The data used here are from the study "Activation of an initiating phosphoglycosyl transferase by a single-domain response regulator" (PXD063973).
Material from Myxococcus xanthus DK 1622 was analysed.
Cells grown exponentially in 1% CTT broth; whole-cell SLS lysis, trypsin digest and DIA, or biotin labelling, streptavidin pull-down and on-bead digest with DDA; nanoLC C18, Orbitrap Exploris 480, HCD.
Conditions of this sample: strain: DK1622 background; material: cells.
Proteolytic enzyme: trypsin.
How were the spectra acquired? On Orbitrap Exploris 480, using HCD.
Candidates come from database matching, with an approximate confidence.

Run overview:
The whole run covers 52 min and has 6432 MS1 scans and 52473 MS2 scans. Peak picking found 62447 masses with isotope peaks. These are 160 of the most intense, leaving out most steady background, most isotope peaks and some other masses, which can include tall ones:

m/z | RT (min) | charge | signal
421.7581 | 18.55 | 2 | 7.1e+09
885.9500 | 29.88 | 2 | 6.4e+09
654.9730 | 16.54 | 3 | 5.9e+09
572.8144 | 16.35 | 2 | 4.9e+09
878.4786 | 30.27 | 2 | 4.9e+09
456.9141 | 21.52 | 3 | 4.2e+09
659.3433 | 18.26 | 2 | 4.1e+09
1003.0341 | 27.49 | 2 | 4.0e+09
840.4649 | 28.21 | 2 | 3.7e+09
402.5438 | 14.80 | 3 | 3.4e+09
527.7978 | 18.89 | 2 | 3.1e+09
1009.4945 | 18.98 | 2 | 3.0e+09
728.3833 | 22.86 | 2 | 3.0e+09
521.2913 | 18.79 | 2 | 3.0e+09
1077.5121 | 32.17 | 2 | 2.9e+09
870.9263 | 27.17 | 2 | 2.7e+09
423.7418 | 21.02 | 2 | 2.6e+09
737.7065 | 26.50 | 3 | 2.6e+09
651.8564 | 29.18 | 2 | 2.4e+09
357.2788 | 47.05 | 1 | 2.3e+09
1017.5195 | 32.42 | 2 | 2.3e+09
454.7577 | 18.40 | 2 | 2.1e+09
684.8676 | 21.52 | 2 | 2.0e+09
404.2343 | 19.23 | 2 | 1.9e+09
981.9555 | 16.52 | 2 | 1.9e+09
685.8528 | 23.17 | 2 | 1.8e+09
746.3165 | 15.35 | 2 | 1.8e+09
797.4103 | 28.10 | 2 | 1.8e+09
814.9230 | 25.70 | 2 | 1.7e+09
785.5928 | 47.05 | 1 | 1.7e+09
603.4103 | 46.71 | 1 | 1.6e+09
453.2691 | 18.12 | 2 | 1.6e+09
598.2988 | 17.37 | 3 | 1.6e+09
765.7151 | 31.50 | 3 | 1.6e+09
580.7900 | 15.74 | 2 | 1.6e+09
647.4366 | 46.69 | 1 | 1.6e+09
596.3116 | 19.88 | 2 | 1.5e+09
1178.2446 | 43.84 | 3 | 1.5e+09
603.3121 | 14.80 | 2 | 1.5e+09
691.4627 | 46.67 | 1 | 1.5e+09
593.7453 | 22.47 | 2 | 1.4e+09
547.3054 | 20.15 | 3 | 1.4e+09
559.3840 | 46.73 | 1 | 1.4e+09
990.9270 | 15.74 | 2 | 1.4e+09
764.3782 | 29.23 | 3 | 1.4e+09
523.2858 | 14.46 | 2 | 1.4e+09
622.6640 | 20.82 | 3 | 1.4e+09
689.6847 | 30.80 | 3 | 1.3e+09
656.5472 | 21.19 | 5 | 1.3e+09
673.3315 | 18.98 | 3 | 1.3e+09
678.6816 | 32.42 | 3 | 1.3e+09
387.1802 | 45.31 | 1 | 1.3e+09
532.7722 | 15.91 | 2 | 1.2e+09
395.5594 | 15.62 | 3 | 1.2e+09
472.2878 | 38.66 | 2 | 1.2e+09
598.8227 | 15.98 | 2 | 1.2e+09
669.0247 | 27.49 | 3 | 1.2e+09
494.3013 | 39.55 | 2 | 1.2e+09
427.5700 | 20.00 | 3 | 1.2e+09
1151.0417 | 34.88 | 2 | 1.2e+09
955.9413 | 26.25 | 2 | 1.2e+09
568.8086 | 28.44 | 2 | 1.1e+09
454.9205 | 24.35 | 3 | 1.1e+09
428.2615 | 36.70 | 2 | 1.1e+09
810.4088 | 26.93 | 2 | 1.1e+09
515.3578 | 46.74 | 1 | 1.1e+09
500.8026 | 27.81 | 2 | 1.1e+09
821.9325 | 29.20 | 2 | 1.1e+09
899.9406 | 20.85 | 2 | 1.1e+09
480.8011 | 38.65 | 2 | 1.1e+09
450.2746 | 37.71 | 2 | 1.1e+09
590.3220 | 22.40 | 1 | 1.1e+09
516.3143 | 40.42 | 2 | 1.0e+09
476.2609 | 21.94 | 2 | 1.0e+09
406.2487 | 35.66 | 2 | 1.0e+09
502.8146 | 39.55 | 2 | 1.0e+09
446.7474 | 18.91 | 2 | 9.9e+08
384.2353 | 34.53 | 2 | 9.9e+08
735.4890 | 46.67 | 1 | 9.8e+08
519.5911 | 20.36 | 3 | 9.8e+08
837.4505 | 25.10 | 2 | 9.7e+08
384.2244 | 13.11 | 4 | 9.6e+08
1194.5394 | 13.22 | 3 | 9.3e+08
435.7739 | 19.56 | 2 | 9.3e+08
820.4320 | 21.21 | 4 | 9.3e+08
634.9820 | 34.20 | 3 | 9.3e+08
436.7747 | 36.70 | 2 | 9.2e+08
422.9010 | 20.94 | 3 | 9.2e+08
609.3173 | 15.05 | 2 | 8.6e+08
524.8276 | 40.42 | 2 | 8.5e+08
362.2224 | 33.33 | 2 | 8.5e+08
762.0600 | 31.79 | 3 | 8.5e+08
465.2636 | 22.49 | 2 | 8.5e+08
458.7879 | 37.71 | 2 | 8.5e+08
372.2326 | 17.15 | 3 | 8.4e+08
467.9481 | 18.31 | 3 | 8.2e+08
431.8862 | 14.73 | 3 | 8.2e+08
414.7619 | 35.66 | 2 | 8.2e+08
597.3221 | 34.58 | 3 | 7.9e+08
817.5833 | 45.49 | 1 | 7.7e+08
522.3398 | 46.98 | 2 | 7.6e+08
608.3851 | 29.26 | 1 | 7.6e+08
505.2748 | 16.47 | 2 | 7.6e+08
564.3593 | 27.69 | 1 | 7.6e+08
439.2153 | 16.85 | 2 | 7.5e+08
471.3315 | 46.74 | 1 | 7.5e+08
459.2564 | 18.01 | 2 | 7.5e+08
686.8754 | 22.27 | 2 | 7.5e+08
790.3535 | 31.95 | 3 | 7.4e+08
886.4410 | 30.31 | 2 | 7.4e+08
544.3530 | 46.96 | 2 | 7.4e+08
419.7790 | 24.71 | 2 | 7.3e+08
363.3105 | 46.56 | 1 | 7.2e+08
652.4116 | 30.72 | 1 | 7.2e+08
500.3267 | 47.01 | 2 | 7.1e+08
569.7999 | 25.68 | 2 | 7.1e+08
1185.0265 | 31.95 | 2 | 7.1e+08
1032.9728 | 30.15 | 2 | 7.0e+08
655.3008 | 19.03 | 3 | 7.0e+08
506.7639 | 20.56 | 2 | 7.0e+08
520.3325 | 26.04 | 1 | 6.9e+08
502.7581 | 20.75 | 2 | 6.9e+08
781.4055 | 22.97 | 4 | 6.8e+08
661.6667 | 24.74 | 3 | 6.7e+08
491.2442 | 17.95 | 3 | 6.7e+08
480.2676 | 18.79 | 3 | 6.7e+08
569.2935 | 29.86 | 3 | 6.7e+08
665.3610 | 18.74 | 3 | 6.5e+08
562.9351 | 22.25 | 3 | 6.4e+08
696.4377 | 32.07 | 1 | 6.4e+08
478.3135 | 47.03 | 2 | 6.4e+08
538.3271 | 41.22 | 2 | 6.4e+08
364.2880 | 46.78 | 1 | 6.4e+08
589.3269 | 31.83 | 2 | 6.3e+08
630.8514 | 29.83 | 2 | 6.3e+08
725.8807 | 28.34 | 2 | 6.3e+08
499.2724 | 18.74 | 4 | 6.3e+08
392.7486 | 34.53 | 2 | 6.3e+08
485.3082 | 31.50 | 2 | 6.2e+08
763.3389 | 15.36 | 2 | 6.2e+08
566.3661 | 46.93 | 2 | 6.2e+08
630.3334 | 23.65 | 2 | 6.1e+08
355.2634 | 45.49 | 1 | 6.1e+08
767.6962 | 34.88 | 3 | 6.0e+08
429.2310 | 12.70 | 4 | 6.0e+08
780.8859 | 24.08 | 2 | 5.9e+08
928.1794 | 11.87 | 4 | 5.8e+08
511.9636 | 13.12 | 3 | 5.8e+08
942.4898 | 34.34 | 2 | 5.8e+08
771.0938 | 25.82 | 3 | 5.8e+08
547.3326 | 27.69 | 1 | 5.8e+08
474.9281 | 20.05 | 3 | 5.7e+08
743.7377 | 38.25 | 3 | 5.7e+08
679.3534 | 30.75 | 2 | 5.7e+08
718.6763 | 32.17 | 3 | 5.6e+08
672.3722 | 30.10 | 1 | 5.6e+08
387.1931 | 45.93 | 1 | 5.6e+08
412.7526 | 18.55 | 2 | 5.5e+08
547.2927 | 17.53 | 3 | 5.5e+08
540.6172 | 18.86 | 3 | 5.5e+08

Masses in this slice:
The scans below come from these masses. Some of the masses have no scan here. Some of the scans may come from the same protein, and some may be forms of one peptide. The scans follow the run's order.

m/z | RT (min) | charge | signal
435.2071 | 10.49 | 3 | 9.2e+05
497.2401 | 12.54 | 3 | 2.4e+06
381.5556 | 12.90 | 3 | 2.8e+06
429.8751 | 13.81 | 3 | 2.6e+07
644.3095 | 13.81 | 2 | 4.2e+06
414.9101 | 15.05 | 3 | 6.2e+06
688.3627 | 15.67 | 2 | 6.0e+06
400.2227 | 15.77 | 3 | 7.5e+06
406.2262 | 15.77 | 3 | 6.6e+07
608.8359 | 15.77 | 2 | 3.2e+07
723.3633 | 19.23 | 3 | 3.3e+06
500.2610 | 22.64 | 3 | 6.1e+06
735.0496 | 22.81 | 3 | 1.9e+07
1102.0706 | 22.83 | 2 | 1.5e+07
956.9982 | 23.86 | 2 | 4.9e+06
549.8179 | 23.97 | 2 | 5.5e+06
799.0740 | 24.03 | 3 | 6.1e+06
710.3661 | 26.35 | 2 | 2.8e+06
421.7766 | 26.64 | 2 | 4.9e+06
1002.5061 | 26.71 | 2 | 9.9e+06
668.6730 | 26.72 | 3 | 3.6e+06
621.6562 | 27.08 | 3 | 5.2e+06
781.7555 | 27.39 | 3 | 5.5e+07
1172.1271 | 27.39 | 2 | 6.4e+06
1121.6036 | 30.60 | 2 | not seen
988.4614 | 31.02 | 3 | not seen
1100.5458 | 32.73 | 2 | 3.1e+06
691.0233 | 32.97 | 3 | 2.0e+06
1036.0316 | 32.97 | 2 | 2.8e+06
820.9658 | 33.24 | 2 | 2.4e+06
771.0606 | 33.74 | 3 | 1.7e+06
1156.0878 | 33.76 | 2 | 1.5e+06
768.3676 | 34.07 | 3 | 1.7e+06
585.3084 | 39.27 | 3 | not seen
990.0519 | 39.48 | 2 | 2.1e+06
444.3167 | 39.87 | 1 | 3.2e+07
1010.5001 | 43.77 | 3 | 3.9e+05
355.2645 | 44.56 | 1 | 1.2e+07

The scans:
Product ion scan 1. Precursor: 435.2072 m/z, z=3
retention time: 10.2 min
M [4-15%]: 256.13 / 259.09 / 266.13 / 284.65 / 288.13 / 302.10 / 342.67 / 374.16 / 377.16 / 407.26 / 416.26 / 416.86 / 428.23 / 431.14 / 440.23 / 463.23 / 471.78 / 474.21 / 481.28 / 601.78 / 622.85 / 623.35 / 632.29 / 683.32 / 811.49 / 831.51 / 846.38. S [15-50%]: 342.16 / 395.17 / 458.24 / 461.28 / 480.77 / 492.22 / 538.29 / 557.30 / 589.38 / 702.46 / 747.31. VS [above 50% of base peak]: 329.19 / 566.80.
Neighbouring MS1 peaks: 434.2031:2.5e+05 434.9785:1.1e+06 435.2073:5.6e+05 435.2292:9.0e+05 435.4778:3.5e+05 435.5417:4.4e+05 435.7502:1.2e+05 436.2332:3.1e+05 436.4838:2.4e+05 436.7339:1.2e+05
ID: GRVDM(+15.99)GDVEPGR
P(correct): 99%
Lower-ranked matches: nothing close
Source protein: Bactofilin BacP (bacP, Q1D3H2)
Identified fragments: y3 329.19 | b7 747.31 | y5 557.30 | y4 458.24 | y4-H2O 440.23 | b4 428.23 | b7++ 374.16 | b6 632.29 | b7-CH4SO 683.32 | b5++ 288.13 | b8 846.38
Another precursor seems to contribute: AHGEPLGDEEIKGTKR/4 at m/z 434.98, with b3 266.13 | b4 395.17 | y4 461.28 | b5 492.22 | y5 589.38 | y6 702.46 | y7 831.51

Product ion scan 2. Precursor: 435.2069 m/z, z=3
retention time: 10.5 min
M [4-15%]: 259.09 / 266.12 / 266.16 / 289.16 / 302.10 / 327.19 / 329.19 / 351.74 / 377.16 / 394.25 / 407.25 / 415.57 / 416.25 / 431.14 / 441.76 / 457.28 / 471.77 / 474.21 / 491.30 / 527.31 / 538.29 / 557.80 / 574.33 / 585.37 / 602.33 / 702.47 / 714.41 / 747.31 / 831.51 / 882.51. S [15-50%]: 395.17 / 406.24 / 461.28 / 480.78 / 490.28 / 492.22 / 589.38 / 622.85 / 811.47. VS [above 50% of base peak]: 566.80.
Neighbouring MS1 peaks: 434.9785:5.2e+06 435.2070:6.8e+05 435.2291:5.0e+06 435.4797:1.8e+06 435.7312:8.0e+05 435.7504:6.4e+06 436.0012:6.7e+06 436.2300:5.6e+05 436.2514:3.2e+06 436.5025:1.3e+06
ID: GRVDM(+15.99)GDVEPGR
P(correct): 60%
Lower-ranked matches: nothing close
Source protein: Bactofilin BacP (bacP, Q1D3H2), if the peptide is right
Identified fragments: y3 329.19 | b7 747.31
Another precursor seems to contribute: AHGEPLGDEEIKGTKR/4 at m/z 434.98, with b3 266.12 | b4 395.17 | y4 461.28 | b5 492.22 | y5 589.38 | y6 702.47 | y7 831.51

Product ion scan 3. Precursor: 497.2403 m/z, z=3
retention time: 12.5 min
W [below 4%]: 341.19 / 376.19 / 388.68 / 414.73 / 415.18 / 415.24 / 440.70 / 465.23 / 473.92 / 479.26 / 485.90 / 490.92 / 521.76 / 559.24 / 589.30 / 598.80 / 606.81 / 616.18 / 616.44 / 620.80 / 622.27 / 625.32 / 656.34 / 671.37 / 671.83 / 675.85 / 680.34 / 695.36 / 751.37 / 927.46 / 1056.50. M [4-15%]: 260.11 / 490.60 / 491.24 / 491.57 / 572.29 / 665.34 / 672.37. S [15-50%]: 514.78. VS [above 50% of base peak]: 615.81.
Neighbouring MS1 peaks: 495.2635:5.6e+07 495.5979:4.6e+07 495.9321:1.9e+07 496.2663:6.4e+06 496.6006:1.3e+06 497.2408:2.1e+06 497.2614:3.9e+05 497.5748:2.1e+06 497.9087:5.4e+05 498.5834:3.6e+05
ID: C(+57.02)VSDAERPSIAER
P(correct): 99%
Lower-ranked matches: nothing close
Source protein: Tetratricopeptide repeat protein (MXAN_1423, Q1DCE3)
Identified fragments: y11++ 615.81 | y9++ 514.78 | y12++ 665.34 | y10++ 572.29 | prec-NH3+++ 491.57 | y6 672.37 | b2 260.11 | prec-H2O+++ 491.24 | y11-H2O++ 606.81 | y8++ 479.26 | y7++ 414.73 | int. RPS 341.19 | y12-H2O++ 656.34

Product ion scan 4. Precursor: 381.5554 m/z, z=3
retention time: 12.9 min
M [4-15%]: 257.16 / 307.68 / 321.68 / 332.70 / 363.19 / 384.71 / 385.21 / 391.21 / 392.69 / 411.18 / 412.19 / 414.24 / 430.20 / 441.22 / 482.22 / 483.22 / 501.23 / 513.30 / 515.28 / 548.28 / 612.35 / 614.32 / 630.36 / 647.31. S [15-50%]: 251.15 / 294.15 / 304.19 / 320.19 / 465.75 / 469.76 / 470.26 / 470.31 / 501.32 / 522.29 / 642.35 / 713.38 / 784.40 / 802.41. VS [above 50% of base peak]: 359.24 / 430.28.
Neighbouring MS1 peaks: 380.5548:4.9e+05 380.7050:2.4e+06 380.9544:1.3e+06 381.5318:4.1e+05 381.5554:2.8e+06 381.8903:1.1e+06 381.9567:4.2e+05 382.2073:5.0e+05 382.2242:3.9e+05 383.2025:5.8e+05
ID: VLKGDEAALAR
P(correct): 99%
Lower-ranked matches: nothing close
Source protein: DUF488 domain-containing protein (MXAN_1806, Q1DBC1)
Identified fragments: y4 430.28 | y3 359.24 | y8 802.41 | b6 642.35 | y9++ 465.75 | y5 501.32 | b7 713.38 | y10++ 522.29 | y8-H2O 784.40 | b5 513.30 | y6 630.36 | int. KGDE 430.20 | int. EAAL 385.21 | b6++ 321.68 | y6-H2O 612.35 | b5++ 257.16 | int. LKGD 414.24

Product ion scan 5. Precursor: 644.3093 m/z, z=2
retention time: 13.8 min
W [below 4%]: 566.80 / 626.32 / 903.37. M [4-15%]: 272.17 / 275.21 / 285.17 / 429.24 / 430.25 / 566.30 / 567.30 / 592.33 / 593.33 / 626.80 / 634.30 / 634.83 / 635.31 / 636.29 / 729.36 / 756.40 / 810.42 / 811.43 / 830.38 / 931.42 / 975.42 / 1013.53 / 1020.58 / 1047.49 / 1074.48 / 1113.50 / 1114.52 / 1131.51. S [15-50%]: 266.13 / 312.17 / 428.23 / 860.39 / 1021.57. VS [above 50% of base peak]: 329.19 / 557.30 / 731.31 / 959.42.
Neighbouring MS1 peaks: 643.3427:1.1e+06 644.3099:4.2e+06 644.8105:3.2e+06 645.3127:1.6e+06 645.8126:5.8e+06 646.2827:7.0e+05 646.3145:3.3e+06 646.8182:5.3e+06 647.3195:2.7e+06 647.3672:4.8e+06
Against scan 1, the neutral mass is about 16.00 Da lighter. The peaks in common include scan 1's b4, y3 and y5. Moved by the same mass: scan 1's b7 to 731.31, b8 to 830.38.
ID: GRVDMGDVEPGR
P(correct): 99%
Lower-ranked matches: nothing close
Source protein: Bactofilin BacP (bacP, Q1D3H2)
Identified fragments: y3 329.19 | b9 959.42 | b7 731.31 | y5 557.30 | b4 428.23 | y8 860.39 | y3-NH3 312.17 | prec-H2O++ 635.31 | y7 729.36 | y10 1074.48 | y9 975.42 | b11 1113.50 | b8 830.38

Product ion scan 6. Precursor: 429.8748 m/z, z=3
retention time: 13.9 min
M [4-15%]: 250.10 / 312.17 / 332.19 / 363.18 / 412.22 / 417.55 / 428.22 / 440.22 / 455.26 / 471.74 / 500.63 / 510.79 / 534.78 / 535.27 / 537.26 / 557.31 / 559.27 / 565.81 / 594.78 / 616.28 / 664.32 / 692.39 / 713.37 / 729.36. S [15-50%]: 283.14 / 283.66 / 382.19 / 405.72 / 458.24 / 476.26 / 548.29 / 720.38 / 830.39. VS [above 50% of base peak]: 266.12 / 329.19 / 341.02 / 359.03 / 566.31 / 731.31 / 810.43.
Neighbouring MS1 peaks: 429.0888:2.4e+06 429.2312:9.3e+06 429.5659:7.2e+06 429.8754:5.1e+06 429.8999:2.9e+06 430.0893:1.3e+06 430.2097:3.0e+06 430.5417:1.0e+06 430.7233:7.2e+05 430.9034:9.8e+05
The same neutral mass as scan 5, in a different charge state and at about the same time. The peaks in common include that scan's b4, b7, b8, y3, y5 and y7.
ID: GRVDMGDVEPGR
P(correct): 99%
Lower-ranked matches: nothing close
Source protein: Bactofilin BacP (bacP, Q1D3H2)
Identified fragments: y3 329.19 | b7 731.31 | y4 458.24 | b8 830.39 | y5 557.31 | b4 428.22 | y4-H2O 440.22 | b6 616.28 | b5 559.27 | y3-NH3 312.17 | y7 729.36
Another precursor seems to contribute: HQPLPFHPNAK/3 at m/z 429.23, with b2 266.12 | y3 332.19 | b3 363.18 | b4 476.26 | y5 566.31 | y6 713.37 | b6 720.38 | y7 810.43

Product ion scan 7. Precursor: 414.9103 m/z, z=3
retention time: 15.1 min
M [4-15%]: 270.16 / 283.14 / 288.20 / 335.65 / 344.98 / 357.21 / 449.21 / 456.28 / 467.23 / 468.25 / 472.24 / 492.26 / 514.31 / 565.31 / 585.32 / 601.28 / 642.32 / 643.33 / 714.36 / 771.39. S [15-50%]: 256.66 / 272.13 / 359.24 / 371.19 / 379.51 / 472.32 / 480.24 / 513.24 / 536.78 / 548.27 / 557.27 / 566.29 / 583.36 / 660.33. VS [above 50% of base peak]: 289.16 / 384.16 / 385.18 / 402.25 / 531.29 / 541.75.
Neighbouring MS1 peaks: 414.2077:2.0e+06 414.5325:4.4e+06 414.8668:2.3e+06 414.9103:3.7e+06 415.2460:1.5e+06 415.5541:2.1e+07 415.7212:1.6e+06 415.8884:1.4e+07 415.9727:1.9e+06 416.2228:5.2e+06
ID: SQKVEAQLIAR
P(correct): 90%
Lower-ranked matches: nothing close
Source protein: Tetratricopeptide repeat protein (MXAN_1423, Q1DCE3)
Identified fragments: y3 359.24 | y4 472.32 | y5-NH3 583.36 | b7 771.39 | b6 643.33 | y9++ 514.31
Another precursor seems to contribute: LKDVEEELNR/3 at m/z 415.55, with y2 289.16 | b3 357.21 | y3 402.25 | b4 456.28 | y4 531.29 | b5 585.32 | y5 660.33 | b6 714.36

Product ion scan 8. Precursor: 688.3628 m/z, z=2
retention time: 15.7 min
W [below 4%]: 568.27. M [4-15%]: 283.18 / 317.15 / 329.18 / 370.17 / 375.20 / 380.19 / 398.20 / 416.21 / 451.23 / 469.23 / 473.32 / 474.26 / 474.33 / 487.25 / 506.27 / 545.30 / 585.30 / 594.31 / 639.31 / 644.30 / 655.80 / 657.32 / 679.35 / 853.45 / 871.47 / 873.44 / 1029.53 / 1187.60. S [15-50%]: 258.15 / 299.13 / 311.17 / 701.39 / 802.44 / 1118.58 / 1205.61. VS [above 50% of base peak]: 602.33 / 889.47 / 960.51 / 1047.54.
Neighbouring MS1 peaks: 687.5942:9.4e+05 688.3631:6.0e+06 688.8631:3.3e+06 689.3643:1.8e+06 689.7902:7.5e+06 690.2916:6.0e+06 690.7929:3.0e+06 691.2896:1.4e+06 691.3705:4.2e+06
ID: AVSASASTVGAVEAR
P(correct): 99%
Lower-ranked matches: nothing close
Source protein: Tetratricopeptide repeat protein (MXAN_1423, Q1DCE3)
Identified fragments: y9 889.47 | y6 602.33 | y11 1047.54 | y10 960.51 | y13 1205.61 | y8 802.44 | y7 701.39 | b4-H2O 311.17 | y12 1118.58 | b3 258.15 | y3 375.20 | y5 545.30 | b6 487.25 | b5 416.21 | int. SASA 317.15 | b5-H2O 398.20 | y9-H2O 871.47 | b8-H2O 657.32 | y13-H2O++ 594.31 | y4 474.26 | b4 329.18 | y13-H2O 1187.60 | y6-NH3 585.30 | prec-H2O++ 679.35 | y11-H2O 1029.53

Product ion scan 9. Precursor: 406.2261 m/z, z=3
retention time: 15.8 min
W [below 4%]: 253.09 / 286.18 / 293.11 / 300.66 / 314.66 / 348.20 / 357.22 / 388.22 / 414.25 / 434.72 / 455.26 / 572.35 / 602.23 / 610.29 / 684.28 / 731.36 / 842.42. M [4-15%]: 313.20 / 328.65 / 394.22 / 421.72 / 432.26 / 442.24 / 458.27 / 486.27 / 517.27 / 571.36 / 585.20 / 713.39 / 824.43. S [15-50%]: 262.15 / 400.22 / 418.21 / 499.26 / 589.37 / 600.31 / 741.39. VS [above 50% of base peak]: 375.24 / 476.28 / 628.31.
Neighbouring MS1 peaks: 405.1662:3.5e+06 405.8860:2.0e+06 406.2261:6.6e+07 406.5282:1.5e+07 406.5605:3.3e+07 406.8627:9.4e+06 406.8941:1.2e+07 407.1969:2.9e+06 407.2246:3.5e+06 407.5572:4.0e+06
ID: GRVEGELTLSR
P(correct): 99%
Lower-ranked matches: nothing close
Source protein: Bactofilin BacP (bacP, Q1D3H2)
Identified fragments: b6 628.31 | y4 476.28 | y3 375.24 | y2 262.15 | prec-H2O+++ 400.22 | b5 499.26 | b7 741.39 | a6 600.31 | y5 589.37 | b4 442.24 | y5-H2O 571.36 | a7 713.39 | b8++ 421.72 | y4-H2O 458.27 | b3 313.20 | b8-H2O 824.43 | y5-H2O++ 286.18 | b6-H2O 610.29 | y7++ 388.22 | y3-H2O 357.22 | a4 414.25 | b6++ 314.66
Another precursor seems to contribute: WYHDVVGEGR/3 at m/z 406.53, with y4 418.21 | y5 517.27 | b4 602.23 | y7 731.36

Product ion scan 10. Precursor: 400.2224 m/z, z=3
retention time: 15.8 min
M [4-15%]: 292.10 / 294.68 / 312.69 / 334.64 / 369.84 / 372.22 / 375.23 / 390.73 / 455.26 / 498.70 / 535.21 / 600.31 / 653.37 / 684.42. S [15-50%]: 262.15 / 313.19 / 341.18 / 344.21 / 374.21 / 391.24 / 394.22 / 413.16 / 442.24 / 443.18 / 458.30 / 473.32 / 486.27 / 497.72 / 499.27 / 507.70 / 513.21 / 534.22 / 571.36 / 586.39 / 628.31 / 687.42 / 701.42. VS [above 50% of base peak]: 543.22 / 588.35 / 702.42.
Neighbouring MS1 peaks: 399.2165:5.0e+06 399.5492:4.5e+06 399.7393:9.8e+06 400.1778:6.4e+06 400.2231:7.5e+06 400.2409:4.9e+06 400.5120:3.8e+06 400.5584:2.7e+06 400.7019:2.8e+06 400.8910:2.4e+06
Relative to scan 9, the neutral mass is about 18.01 Da lighter. Shared peaks include scan 9's b3, b4, b5, b6, y2 and y3. Moved by the same mass: scan 9's y5 to 571.36.
ID: GRVEGELT(-18.01)LSR
P(correct): 85%
Lower-ranked matches: nothing close
Source protein: Bactofilin BacP (bacP, Q1D3H2)
Identified fragments: y5 571.36 | y2 262.15 | b5 499.27 | prec-H2O+++ 394.22 | b6 628.31 | b4 442.24 | b3 313.19 | y3 375.23 | a6 600.31

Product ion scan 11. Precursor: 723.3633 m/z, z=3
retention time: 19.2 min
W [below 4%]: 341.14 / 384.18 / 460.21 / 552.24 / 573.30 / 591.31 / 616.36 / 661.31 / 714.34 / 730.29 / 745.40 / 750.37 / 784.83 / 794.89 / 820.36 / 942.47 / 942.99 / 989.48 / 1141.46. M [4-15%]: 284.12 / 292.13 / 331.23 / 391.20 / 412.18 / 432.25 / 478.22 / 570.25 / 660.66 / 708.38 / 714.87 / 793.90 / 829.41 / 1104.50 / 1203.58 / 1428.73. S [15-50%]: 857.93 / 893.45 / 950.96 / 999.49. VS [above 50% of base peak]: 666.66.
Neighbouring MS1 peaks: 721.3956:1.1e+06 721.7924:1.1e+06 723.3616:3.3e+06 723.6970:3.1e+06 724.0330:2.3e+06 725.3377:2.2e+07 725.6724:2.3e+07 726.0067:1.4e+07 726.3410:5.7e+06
ID: AVPDAGASAPKVDEDEEGVLAK
P(correct): 99%
Lower-ranked matches: nothing close
Source protein: Tetratricopeptide repeat protein (MXAN_1423, Q1DCE3)
Identified fragments: y20+++ 666.66 | y20++ 999.49 | y18++ 893.45 | y19++ 950.96 | y17++ 857.93 | y13++ 714.87 | y15++ 793.90 | int. PDA 284.12 | y10 1104.50 | y13 1428.73 | y16++ 829.41 | int. PDAGA 412.18 | y11 1203.58 | y3 331.23 | y9 989.48 | y14++ 750.37 | y7 745.40 | y6 616.36

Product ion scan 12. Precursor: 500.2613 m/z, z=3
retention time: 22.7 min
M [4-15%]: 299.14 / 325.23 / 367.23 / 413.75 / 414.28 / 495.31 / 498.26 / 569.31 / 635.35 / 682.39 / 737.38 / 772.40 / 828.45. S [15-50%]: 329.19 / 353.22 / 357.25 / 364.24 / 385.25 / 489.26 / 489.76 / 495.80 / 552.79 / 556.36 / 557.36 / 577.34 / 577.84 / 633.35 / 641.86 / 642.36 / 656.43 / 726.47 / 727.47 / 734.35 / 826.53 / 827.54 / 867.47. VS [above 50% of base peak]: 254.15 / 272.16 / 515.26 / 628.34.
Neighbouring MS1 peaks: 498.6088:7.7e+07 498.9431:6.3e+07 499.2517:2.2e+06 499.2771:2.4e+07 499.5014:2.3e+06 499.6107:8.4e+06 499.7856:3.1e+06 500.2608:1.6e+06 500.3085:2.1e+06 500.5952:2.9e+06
ID: GDFAIQGQLDLHGK
P(correct): 90%
Lower-ranked matches: nothing close
Source protein: DNA mismatch repair protein MutS (BHS09_14635, A0AAE6KSD8)
Identified fragments: y8 867.47 | y9-NH3++ 489.76 | y9-H2O++ 489.26 | y9++ 498.26 | y5 569.31 | y6 682.39

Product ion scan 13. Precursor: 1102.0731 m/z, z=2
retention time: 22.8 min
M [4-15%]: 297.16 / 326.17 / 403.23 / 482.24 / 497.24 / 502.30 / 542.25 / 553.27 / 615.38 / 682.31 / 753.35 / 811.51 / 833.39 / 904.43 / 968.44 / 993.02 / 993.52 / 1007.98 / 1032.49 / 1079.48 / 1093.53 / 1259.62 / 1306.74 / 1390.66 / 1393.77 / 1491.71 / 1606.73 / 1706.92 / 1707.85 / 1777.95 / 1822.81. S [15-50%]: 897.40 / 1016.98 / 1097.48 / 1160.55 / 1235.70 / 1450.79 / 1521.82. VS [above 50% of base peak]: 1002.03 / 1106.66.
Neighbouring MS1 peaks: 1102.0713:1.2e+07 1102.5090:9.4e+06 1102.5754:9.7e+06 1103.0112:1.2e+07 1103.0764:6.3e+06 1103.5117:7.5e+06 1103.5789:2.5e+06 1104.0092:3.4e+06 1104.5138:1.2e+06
ID: AEPQAGQAGSAEPPTPVLVGAGAK
P(correct): 99%
Lower-ranked matches: nothing close
Source protein: Bactofilin BacP (bacP, Q1D3H2)
Identified fragments: y12 1106.66 | y22++ 1002.03 | y16 1450.79 | b10 897.40 | b12 1097.48 | y17 1521.82 | y13 1235.70 | b8 753.35 | y5 403.23 | y9 811.51 | y19 1706.92 | y14 1306.74 | int. PQAGQ 482.24 | b7 682.31 | b5 497.24 | int. PQA 297.16 | y22-NH3++ 993.52 | y15 1393.77 | int. PQAGQA 553.27 | b11 968.44 | y6 502.30 | y20 1777.95 | y7 615.38 | b12-H2O 1079.48 | y22-H2O++ 993.02

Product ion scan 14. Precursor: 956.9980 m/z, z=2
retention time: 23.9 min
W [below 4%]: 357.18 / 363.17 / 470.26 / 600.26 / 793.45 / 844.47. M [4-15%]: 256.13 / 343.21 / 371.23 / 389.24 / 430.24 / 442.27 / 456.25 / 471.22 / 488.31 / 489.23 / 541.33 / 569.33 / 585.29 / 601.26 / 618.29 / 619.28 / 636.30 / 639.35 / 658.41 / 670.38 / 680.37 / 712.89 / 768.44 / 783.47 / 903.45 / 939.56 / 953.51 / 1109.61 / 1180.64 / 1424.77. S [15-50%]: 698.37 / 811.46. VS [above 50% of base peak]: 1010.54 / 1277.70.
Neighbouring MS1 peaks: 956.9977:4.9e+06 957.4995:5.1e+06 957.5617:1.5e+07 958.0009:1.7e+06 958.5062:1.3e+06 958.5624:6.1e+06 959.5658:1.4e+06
ID: SSVSQFPAVGGGAPAAVSPAR
P(correct): 90%
Lower-ranked matches: nothing close
Source protein: Tetratricopeptide repeat protein (MXAN_1423, Q1DCE3)
Identified fragments: y15 1277.70 | y12 1010.54 | y15++ 639.35 | y16 1424.77 | y8 768.44 | b6 636.30 | b6-H2O 618.29 | y16++ 712.89 | y13 1109.61 | y4 430.24 | y11 953.51 | b3-H2O 256.13 | b9 903.45 | y3 343.21 | y14 1180.64 | b5 489.23 | b6-NH3 619.28 | b5-H2O 471.22 | int. SQF 363.17

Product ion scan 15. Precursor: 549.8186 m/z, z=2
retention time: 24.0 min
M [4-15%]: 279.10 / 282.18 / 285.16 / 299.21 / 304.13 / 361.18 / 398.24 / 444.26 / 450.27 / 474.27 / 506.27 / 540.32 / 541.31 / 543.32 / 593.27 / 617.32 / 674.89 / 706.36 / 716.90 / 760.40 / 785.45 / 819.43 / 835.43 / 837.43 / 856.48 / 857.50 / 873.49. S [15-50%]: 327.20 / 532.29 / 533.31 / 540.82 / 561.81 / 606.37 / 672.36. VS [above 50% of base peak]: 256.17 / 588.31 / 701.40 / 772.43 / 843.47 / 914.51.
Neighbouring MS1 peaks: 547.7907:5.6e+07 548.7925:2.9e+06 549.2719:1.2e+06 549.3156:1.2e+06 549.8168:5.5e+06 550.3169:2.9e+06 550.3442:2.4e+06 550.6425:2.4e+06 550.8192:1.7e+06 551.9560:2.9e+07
ID: ALAAALNLEGR
P(correct): 99%
Lower-ranked matches: nothing close
Source protein: Protoporphyrinogen oxidase (pgoX, P56601)
Identified fragments: y9 914.51 | y7 772.43 | y8 843.47 | y6 701.40 | y5 588.31 | b3 256.17 | b4 327.20 | y4 474.27 | y3 361.18 | b5 398.24 | prec-NH3++ 541.31 | a4 299.21

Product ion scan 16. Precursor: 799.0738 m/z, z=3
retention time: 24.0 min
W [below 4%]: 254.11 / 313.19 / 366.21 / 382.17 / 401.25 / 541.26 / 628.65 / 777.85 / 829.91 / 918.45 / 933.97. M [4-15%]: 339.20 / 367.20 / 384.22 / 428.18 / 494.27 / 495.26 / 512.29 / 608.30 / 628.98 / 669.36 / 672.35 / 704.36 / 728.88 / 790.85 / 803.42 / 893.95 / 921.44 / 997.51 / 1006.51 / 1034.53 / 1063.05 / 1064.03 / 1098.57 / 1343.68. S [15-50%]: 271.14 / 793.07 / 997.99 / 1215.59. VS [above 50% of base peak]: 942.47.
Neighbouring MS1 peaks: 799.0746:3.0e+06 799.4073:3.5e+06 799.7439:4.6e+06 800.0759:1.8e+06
ID: QAALQPGASDIKPAEDVSEVVDR
P(correct): 99%
Lower-ranked matches: nothing close
Source protein: Tetratricopeptide repeat protein (MXAN_1423, Q1DCE3)
Identified fragments: y18++ 942.47 | y11 1215.59 | prec-H2O+++ 793.07 | y19-NH3++ 997.99 | b3 271.14 | b4 384.22 | y11++ 608.30 | int. LQP 339.20 | b4-NH3 367.20 | y21++ 1098.57 | b5-H2O 494.27 | int. PGASD 428.18 | b5 512.29 | y20++ 1063.05 | b5-NH3 495.26 | y13++ 728.88 | y6 704.36 | y12 1343.68 | b10-H2O 921.44 | y12++ 672.35 | y19++ 1006.51 | y17++ 893.95 | b11-H2O 1034.53 | y7 803.42 | y15++ 829.91 | b4-H2O 366.21 | int. ALQ 313.19 | y8 918.45 | b3-NH3 254.11

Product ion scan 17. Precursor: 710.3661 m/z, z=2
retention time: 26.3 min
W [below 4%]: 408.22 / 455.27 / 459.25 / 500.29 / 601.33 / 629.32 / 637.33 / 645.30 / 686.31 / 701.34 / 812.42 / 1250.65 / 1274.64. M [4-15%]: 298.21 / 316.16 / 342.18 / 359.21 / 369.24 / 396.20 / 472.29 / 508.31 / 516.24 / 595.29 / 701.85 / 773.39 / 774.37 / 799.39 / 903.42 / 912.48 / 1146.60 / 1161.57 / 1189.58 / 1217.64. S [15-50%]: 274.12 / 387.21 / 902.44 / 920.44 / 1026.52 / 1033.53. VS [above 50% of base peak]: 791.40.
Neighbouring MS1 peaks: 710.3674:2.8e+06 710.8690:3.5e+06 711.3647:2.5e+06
ID: AMALLEPGTQNFK
P(correct): 99%
Lower-ranked matches: nothing close
Source protein: Tetratricopeptide repeat protein (MXAN_1423, Q1DCE3)
Identified fragments: y7 791.40 | b3 274.12 | y8 920.44 | y9 1033.53 | b4 387.21 | y8-H2O 902.44 | a4 359.21 | y10 1146.60 | y11 1217.64 | int. ALL 298.21 | y8-NH3 903.42 | a5 472.29 | y7++ 396.20 | y7-NH3 774.37 | y7-H2O 773.39 | prec-NH3++ 701.85 | b6 629.32 | y5 637.33 | y3 408.22 | b5 500.29 | a6 601.33 | int. PGTQNF 645.30

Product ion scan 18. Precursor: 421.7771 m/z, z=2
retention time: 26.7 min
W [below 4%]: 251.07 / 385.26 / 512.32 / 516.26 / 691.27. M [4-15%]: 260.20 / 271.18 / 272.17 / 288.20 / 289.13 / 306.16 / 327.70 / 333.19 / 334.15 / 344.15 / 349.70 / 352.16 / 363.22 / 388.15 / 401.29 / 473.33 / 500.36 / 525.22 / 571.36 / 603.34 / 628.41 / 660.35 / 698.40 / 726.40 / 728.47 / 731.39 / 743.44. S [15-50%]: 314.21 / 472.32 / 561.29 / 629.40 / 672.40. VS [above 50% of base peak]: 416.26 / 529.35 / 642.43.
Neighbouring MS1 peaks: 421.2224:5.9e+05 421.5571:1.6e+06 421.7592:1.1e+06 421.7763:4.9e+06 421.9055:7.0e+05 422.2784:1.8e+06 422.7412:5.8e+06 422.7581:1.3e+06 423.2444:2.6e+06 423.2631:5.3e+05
ID: SLILGAIR
P(correct): 99%
Lower-ranked matches: nothing close
Source protein: Protoporphyrinogen oxidase (pgoX, P56601)
Identified fragments: y5 529.35 | y4 416.26 | y6 642.43 | b3 314.21 | y2 288.20 | y2-NH3 271.18 | y5-NH3 512.32

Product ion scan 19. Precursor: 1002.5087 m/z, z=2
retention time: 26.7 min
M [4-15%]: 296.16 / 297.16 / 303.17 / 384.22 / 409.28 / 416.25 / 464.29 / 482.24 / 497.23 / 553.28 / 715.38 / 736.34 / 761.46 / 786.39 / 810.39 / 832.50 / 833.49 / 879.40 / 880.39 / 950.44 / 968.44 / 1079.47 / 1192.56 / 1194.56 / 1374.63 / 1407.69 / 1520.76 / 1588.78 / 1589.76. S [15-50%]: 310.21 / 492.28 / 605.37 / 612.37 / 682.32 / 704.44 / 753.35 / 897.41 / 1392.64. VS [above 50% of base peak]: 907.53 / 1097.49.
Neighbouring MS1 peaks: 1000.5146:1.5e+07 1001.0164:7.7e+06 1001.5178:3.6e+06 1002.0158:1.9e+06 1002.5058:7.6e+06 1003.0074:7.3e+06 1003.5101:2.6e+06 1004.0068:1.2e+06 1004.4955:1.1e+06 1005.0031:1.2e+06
Relative to scan 13, the neutral mass is about 199.13 Da lighter. The peaks in common include that scan's b5, b7, b8, b10, b11 and b12. Shifted by that mass: scan 13's y6 to 303.17 (y4 here), y7 to 416.25 (y5 here), y9 to 612.37 (y7 here), y12 to 907.53 (y10 here).
ID: AEPQAGQAGSAEPPTPVLVGAG
P(correct): 90%
Lower-ranked matches: nothing close
Source protein: Bactofilin BacP (bacP, Q1D3H2)
Identified fragments: y10 907.53 | b12 1097.49 | b10 897.41 | int. PPTPVL 605.37 | int. PPTPV 492.28 | b8 753.35 | b15 1392.64 | b7 682.32 | int. PVL 310.21 | y7 612.37 | b11 968.44 | b12-H2O 1079.47 | int. PPT 296.16 | int. PQAGQ 482.24 | y4 303.17 | b5 497.23 | int. PQA 297.16 | y5 416.25 | b15-H2O 1374.63 | b10-H2O 879.40 | int. PVLV 409.28 | b11-H2O 950.44 | int. PQAGQA 553.28

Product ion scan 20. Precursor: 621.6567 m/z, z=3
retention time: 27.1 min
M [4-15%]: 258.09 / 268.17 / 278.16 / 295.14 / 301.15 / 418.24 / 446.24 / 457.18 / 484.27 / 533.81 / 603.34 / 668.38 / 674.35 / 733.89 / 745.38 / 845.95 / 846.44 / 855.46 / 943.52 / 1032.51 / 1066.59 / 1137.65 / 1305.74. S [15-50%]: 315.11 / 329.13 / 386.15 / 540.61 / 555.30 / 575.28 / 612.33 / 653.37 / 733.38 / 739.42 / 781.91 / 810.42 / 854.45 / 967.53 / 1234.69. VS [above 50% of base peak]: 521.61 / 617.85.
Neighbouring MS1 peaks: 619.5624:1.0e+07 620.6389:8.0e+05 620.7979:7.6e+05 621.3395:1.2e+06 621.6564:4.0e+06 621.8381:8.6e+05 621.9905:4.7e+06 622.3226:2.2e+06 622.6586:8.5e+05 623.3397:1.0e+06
ID: ATAGPC(+57.02)APAVLDALHTAAR
P(correct): 99%
Lower-ranked matches: nothing close
Source protein: Tetratricopeptide repeat protein (MXAN_1423, Q1DCE3)
Identified fragments: y12++ 617.85 | y12 1234.69 | y13++ 653.37 | y9 967.53 | y8 854.45 | y15++ 781.91 | y5 555.30 | y16+++ 540.61 | y14++ 733.38 | int. PC(+57.02)A 329.13 | y16++ 810.42 | int. GPC(+57.02) 315.11 | int. AGPC(+57.02) 386.15 | y7 739.42 | int. PC(+57.02) 258.09 | y4 418.24 | y6 668.38 | int. PAV 268.17 | b4 301.15 | y13 1305.74 | y10 1066.59 | y10++ 533.81 | y11 1137.65 | y5++ 278.16 | y17++ 845.95 | y9++ 484.27

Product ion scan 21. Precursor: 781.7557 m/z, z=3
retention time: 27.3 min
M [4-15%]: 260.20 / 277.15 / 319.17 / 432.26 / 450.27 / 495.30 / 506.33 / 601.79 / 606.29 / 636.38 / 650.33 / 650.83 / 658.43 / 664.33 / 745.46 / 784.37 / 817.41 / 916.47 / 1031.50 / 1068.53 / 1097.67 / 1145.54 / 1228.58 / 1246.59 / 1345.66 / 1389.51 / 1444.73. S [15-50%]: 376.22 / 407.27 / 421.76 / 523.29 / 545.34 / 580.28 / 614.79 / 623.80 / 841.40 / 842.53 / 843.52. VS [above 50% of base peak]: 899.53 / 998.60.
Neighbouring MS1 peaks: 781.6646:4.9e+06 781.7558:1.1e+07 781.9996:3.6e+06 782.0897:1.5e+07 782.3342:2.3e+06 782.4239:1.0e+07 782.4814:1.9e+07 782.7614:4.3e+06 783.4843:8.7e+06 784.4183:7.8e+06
ID: KELSASSNVDNTVVGPSILISGR
P(correct): 99%
Lower-ranked matches: nothing close
Source protein: Bactofilin BacP (bacP, Q1D3H2)
Identified fragments: y10 998.60 | y9 899.53 | b12-H2O++ 614.79 | b12++ 623.80 | y8++ 421.76 | y5 545.34 | b12 1246.59 | b12-H2O 1228.58 | b13 1345.66 | b13-H2O++ 664.33 | b9 916.47 | y3 319.17 | b10 1031.50 | y11 1097.67 | y4 432.26 | y9++ 450.27 | b14 1444.73 | y7 745.46 | b11 1145.54 | b8 817.41 | y6 658.43

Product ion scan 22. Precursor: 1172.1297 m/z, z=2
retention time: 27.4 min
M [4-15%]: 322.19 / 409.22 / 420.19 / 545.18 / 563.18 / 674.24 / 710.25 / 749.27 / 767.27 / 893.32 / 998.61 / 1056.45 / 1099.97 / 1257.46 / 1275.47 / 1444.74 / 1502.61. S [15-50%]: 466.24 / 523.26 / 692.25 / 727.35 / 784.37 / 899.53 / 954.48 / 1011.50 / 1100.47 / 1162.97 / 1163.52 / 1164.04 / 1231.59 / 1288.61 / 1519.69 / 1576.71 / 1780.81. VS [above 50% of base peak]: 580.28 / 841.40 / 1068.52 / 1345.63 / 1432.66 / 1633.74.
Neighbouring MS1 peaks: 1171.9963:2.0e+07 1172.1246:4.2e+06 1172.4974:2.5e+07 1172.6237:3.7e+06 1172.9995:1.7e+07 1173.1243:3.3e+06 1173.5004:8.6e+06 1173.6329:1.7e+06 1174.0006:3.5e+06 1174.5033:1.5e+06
Same neutral mass as scan 21, in a different charge state and at about the same time. Recurring here: that scan's b14, y9 and y10.
ID: KELSASSNVDNTVVGPSILISGR
P(correct): 55%
Lower-ranked matches: nothing close
Source protein: Bactofilin BacP (bacP, Q1D3H2), if the peptide is right
Identified fragments: y9 899.53 | b14 1444.74 | y10 998.61

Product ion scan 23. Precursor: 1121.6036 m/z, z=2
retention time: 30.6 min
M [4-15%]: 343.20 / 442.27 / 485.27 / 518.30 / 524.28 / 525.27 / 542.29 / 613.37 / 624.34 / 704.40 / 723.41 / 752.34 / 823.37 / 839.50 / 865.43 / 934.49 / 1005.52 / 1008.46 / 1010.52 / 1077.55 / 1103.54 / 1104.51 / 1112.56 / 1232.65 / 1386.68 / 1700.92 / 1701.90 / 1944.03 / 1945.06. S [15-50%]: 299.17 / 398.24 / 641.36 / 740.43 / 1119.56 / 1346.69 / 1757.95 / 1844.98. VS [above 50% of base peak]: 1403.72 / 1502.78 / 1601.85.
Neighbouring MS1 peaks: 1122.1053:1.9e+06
ID: NAIVSGVVVGNINATESVELTR
P(correct): 99%
Lower-ranked matches: nothing close
Source protein: Bactofilin BacP (bacP, Q1D3H2)
Identified fragments: y13 1403.72 | y14 1502.78 | y15 1601.85 | b3 299.17 | y18 1844.98 | y10 1119.56 | b7 641.36 | b8 740.43 | y17 1757.95 | y12 1346.69 | b4 398.24 | y19 1944.03 | y11 1232.65 | b6-H2O 524.28 | y6 704.40 | b6 542.29 | y8 934.49 | b8-NH3 723.41 | b7-NH3 624.34 | y4 518.30 | y9 1005.52 | b9 839.50 | y16 1700.92 | a7 613.37 | b6-NH3 525.27 | int. VSGV 343.20 | b5 485.27 | y13-NH3 1386.68

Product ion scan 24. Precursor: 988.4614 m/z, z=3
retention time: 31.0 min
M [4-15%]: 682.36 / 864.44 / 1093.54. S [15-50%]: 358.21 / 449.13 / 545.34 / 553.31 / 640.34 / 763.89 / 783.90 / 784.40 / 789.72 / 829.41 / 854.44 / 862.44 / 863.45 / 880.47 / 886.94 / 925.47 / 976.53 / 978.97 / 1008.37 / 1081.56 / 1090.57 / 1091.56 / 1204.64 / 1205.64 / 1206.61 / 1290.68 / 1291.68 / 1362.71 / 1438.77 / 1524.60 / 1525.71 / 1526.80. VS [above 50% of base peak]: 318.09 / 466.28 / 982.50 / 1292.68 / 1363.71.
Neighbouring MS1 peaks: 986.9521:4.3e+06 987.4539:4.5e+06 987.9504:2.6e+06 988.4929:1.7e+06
ID: FDDADESEVTSEAQPFLVGADVSSPPPR isolated at M+1
P(correct): 90%
Lower-ranked matches: nothing close
Source protein: Tetratricopeptide repeat protein (MXAN_1423, Q1DCE3)
Identified fragments: y10 982.50 | y4 466.28 | y11 1081.56 | y14 1438.77 | y6 640.34 | y9 925.47 | y5 553.31 | b14 1524.60 | y8 854.44 | b9 1008.37 | int. PFL 358.21

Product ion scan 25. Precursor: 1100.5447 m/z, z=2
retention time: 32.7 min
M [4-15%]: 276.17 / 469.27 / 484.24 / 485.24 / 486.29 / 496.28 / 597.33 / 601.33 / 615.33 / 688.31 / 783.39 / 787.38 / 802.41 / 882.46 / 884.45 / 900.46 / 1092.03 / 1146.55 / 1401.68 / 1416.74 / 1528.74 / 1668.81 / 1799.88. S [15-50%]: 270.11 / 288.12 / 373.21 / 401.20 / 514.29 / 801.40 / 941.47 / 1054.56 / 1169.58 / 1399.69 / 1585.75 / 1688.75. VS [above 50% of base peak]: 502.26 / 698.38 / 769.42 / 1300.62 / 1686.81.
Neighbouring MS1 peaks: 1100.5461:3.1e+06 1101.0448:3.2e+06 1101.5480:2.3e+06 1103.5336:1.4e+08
ID: ATDLITGEVMDLGDAPVPETR
P(correct): 99%
Lower-ranked matches: nothing close
Source protein: Tetratricopeptide repeat protein (MXAN_1423, Q1DCE3)
Identified fragments: y4 502.26 | y16 1686.81 | y12 1300.62 | y7 769.42 | y6 698.38 | y15 1585.75 | b4 401.20 | b3 288.12 | y9 941.47 | y13 1399.69 | y11 1169.58 | y10 1054.56 | b5 514.29 | a4 373.21 | b8 801.40 | b3-H2O 270.11 | y2 276.17 | y8 884.45 | y17 1799.88 | b9 900.46 | y14 1528.74 | b11 1146.55 | b6 615.33 | a5 486.29 | b5-H2O 496.28 | b8-H2O 783.39 | prec-NH3++ 1092.03 | y16-H2O 1668.81 | b9-H2O 882.46 | b6-H2O 597.33 | y5 601.33 | y4-NH3 485.24

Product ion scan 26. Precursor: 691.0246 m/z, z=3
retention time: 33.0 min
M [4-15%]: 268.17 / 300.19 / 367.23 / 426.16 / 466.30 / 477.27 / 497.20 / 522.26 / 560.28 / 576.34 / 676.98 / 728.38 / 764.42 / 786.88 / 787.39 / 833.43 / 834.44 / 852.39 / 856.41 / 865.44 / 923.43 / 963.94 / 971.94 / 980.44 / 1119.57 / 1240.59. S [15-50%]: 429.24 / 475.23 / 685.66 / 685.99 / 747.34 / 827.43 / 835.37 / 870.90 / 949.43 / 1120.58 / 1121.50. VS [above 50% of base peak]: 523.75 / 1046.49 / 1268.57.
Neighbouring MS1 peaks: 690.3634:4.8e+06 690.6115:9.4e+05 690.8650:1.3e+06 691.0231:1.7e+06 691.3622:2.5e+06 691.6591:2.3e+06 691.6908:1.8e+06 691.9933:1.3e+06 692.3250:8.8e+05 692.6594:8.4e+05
ID: TVVEMPAVVVPPGASDFEAR
P(correct): 90%
Lower-ranked matches: nothing close
Source protein: Tetratricopeptide repeat protein (MXAN_1423, Q1DCE3)
Identified fragments: y10++ 523.75 | y10 1046.49 | y9 949.43 | y9++ 475.23 | b4 429.24 | b8 827.43 | y8 852.39 | b5 560.28 | int. PAVV 367.23 | y4 522.26 | b3 300.19 | int. PAVVV 466.30 | int. PAV 268.17 | b7 728.38

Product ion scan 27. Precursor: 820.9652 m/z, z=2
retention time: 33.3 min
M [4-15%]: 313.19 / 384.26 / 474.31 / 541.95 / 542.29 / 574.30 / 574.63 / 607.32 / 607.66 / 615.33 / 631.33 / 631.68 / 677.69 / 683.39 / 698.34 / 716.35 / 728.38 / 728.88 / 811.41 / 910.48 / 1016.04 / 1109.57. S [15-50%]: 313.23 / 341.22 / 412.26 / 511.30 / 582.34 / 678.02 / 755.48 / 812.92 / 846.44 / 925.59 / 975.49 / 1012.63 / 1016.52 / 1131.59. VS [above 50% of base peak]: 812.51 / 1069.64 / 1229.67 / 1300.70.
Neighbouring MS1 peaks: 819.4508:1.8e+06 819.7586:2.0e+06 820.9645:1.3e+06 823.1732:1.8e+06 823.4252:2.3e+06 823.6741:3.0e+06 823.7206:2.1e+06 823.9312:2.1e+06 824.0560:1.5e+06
ID: AGLVAC(+57.02)GSIGPALSVLR
P(correct): 99%
Lower-ranked matches: nothing close
Source protein: Tetratricopeptide repeat protein (MXAN_1423, Q1DCE3)
Identified fragments: y8 812.51 | y13 1300.70 | y12 1229.67 | y11 1069.64 | y7 755.48 | b4 341.22 | y9 925.59 | y10 1012.63 | b5 412.26 | y4 474.31 | b9-H2O 811.41 | b8-H2O 698.34 | b8 716.35 | a5 384.26 | y12++ 615.33
Another precursor seems to contribute: RGQGPETTIVHHAAPAPVAASVGVEYTAPAAPR/4 at m/z 820.43, with y5 511.30 | y6 582.34 | y7 683.39 | y11 1131.59

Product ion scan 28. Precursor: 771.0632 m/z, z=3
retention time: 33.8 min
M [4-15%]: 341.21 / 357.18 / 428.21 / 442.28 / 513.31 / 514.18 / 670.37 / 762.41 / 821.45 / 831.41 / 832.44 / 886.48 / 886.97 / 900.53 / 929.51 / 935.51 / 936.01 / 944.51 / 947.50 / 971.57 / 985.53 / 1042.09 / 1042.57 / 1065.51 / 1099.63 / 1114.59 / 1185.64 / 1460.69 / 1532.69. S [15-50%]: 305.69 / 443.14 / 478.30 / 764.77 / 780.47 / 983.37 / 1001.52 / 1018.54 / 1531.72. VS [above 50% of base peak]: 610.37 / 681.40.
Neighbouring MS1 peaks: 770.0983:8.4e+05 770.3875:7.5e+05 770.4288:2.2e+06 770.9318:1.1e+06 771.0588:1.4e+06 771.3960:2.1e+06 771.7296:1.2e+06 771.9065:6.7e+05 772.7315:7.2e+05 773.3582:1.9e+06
ID: APLPVPWADAPDDDAVAPAPVAR
P(correct): 90%
Lower-ranked matches: nothing close
Source protein: Tetratricopeptide repeat protein (MXAN_1423, Q1DCE3)
Identified fragments: y6 610.37 | y7 681.40 | int. PDDD 443.14 | b5 478.30 | b10 1018.54 | y8 780.47 | y6++ 305.69 | b15 1531.72 | y4 442.28 | int. PDDDA 514.18 | b9 947.50 | y7++ 341.21 | y5 513.31
Another precursor seems to contribute: DLQALGLWNENIR/2 at m/z 771.41, with b3 357.18 | b4 428.21 | y6 831.41 | y8 1001.52 | y10 1185.64

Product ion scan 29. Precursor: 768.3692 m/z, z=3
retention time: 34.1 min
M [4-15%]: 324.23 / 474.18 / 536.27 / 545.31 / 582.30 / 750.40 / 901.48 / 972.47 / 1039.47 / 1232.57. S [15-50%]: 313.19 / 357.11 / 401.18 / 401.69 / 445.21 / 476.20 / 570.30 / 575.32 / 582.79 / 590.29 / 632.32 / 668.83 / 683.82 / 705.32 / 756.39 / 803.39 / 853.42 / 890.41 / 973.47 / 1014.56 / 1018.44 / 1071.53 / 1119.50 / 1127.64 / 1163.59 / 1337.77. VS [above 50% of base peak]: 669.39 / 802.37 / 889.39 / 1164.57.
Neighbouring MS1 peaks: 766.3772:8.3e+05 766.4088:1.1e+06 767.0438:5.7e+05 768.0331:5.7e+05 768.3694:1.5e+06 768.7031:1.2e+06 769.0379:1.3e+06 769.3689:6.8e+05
ID: LAQWAWSEVLTESPDSEQAR
P(correct): 99%
Lower-ranked matches: nothing close
Source protein: Tetratricopeptide repeat protein (MXAN_1423, Q1DCE3)
Identified fragments: y7 802.37 | y8 889.39 | y10 1119.50 | y9 1018.44 | y7++ 401.69 | b9 1071.53 | y6 705.32 | y5 590.29 | b6 756.39 | b3 313.19 | b5 570.30 | y8++ 445.21 | b8 isotope 973.47 | b8 972.47 | y11 1232.57

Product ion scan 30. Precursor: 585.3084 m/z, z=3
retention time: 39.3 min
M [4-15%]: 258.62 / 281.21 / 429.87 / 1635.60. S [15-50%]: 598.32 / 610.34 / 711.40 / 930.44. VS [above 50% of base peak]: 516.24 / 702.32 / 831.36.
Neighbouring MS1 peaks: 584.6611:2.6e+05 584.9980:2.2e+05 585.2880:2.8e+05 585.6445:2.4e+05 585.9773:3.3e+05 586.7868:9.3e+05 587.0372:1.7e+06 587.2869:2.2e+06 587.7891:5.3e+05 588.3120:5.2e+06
ID: AAAALEALLVEWPEDR
P(correct): 90%
Lower-ranked matches: nothing close
Source protein: Tetratricopeptide repeat protein (MXAN_1423, Q1DCE3)
Identified fragments: y4 516.24 | y6 831.36 | y5 702.32 | b7 598.32 | y7 930.44 | b8 711.40 | y4++ 258.62

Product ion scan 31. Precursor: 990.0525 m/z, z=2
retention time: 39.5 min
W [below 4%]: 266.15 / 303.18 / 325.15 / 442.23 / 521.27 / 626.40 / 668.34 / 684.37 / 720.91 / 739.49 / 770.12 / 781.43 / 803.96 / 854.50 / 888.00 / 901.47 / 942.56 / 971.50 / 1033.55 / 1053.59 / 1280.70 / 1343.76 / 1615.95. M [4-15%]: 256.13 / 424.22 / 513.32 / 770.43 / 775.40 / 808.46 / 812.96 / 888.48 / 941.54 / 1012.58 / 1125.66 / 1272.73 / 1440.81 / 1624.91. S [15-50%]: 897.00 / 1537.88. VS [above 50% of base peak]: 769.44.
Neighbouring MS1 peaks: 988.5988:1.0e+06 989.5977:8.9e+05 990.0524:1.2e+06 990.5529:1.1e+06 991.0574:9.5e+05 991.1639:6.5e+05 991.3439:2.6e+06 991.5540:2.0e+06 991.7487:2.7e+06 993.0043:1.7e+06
ID: SVPASPPAFLASDILPLGAR
P(correct): 99%
Lower-ranked matches: nothing close
Source protein: Protoporphyrinogen oxidase (pgoX, P56601)
Identified fragments: y15++ 769.44 | y18++ 897.00 | y15 1537.88 | int. PAS 256.13 | y14 1440.81 | y5 513.32 | y11 1125.66 | y10 1012.58 | y16++ 812.96 | y9 941.54 | y12 1272.73 | y16 1624.91 | b5-H2O 424.22 | y18-NH3++ 888.48 | y7 739.49 | y18-H2O++ 888.00 | y6 626.40 | b5 442.23 | b6-H2O 521.27 | y14++ 720.91 | y8 854.50 | y13 1343.76 | b3-H2O 266.15 | y16-H2O++ 803.96 | y3 303.18

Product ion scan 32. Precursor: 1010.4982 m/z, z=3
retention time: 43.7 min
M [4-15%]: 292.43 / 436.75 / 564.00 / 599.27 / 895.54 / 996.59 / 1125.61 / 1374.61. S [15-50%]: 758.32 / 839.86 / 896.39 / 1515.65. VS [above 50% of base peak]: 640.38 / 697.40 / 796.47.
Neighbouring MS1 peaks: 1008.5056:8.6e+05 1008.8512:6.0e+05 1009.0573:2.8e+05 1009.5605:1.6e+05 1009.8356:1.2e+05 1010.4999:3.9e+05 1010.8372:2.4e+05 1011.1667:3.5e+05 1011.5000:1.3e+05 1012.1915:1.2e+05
ID: EGAQAAASWENDDAVYLIETVVGPPLSAR
P(correct): 90%
Lower-ranked matches: nothing close
Source protein: Tetratricopeptide repeat protein (MXAN_1423, Q1DCE3)
Identified fragments: y6 640.38 | y7 697.40 | y8 796.47 | b15 1515.65 | y11 1125.61 | y10 996.59 | b7 599.27 | y9 895.54

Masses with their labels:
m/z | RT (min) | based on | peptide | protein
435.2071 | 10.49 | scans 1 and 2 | GRVDM(+15.99)GDVEPGR | bacP
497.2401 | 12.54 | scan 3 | C(+57.02)VSDAERPSIAER | Tetratricopeptide repeat protein (Q1DCE3)
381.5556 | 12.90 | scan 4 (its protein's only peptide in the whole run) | VLKGDEAALAR | DUF488 domain-containing protein (Q1DBC1) (rests on one peptide)
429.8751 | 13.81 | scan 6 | GRVDMGDVEPGR | bacP
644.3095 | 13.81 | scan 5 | GRVDMGDVEPGR | bacP
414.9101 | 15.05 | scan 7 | SQKVEAQLIAR | Tetratricopeptide repeat protein (Q1DCE3)
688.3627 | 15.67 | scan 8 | AVSASASTVGAVEAR | Tetratricopeptide repeat protein (Q1DCE3)
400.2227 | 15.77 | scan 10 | GRVEGELT(-18.01)LSR | bacP
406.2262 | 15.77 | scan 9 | GRVEGELTLSR | bacP
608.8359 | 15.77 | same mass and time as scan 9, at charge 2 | GRVEGELTLSR | bacP
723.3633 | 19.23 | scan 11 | AVPDAGASAPKVDEDEEGVLAK | Tetratricopeptide repeat protein (Q1DCE3)
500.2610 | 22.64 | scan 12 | GDFAIQGQLDLHGK | DNA mismatch repair protein MutS (A0AAE6KSD8)
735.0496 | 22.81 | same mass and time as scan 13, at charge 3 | AEPQAGQAGSAEPPTPVLVGAGAK | bacP
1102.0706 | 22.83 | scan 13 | AEPQAGQAGSAEPPTPVLVGAGAK | bacP
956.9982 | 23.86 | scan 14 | SSVSQFPAVGGGAPAAVSPAR | Tetratricopeptide repeat protein (Q1DCE3)
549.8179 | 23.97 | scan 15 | ALAAALNLEGR | pgoX
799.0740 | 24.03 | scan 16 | QAALQPGASDIKPAEDVSEVVDR | Tetratricopeptide repeat protein (Q1DCE3)
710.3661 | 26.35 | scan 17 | AMALLEPGTQNFK | Tetratricopeptide repeat protein (Q1DCE3)
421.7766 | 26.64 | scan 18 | SLILGAIR | pgoX
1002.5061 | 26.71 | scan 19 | AEPQAGQAGSAEPPTPVLVGAG | bacP
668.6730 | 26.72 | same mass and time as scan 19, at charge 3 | AEPQAGQAGSAEPPTPVLVGAG | bacP
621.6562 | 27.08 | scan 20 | ATAGPC(+57.02)APAVLDALHTAAR | Tetratricopeptide repeat protein (Q1DCE3)
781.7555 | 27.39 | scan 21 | KELSASSNVDNTVVGPSILISGR | bacP
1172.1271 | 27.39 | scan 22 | KELSASSNVDNTVVGPSILISGR (uncertain) | bacP, if the peptide is right
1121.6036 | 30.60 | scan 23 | NAIVSGVVVGNINATESVELTR | bacP
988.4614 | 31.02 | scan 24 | FDDADESEVTSEAQPFLVGADVSSPPPR isolated at M+1 | Tetratricopeptide repeat protein (Q1DCE3)
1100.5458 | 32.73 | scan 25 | ATDLITGEVMDLGDAPVPETR | Tetratricopeptide repeat protein (Q1DCE3)
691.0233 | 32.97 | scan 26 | TVVEMPAVVVPPGASDFEAR | Tetratricopeptide repeat protein (Q1DCE3)
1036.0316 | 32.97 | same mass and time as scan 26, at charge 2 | TVVEMPAVVVPPGASDFEAR | Tetratricopeptide repeat protein (Q1DCE3)
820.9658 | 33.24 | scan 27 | AGLVAC(+57.02)GSIGPALSVLR | Tetratricopeptide repeat protein (Q1DCE3)
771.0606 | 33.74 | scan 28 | APLPVPWADAPDDDAVAPAPVAR | Tetratricopeptide repeat protein (Q1DCE3)
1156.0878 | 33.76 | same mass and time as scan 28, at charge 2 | APLPVPWADAPDDDAVAPAPVAR | Tetratricopeptide repeat protein (Q1DCE3)
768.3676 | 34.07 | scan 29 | LAQWAWSEVLTESPDSEQAR | Tetratricopeptide repeat protein (Q1DCE3)
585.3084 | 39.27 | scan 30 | AAAALEALLVEWPEDR | Tetratricopeptide repeat protein (Q1DCE3)
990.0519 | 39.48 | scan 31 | SVPASPPAFLASDILPLGAR | pgoX
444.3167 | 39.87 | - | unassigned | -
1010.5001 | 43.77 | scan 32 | EGAQAAASWENDDAVYLIETVVGPPLSAR | Tetratricopeptide repeat protein (Q1DCE3)
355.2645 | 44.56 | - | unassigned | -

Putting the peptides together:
- Scans 1, 5, 6, 9, 10, 13, 19, 21 and 23: 6 peptides of Bactofilin BacP (bacP, Q1D3H2). These scans cover residues 5-27, 38-48, 66-87, 110-121 and 207-230 of its 240 residues. Scans 2 and 22 may belong here too.
- Scans 3, 7, 8, 11, 14, 16, 17, 20, 24, 25, 26, 27, 28, 29, 30 and 32: 16 peptides of Tetratricopeptide repeat protein (MXAN_1423, Q1DCE3). These scans cover residues 20-42, 127-142, 159-180, 186-229, 232-252, 339-358, 387-437, 520-530, 668-680, 715-734, 1100-1120, 1295-1313, 1420-1432 and 1447-1463 of its 1491 residues.
- Scans 15, 18 and 31: 3 peptides of Protoporphyrinogen oxidase (pgoX, P56601). These scans cover residues 74-84, 105-124 and 194-201 of its 471 residues.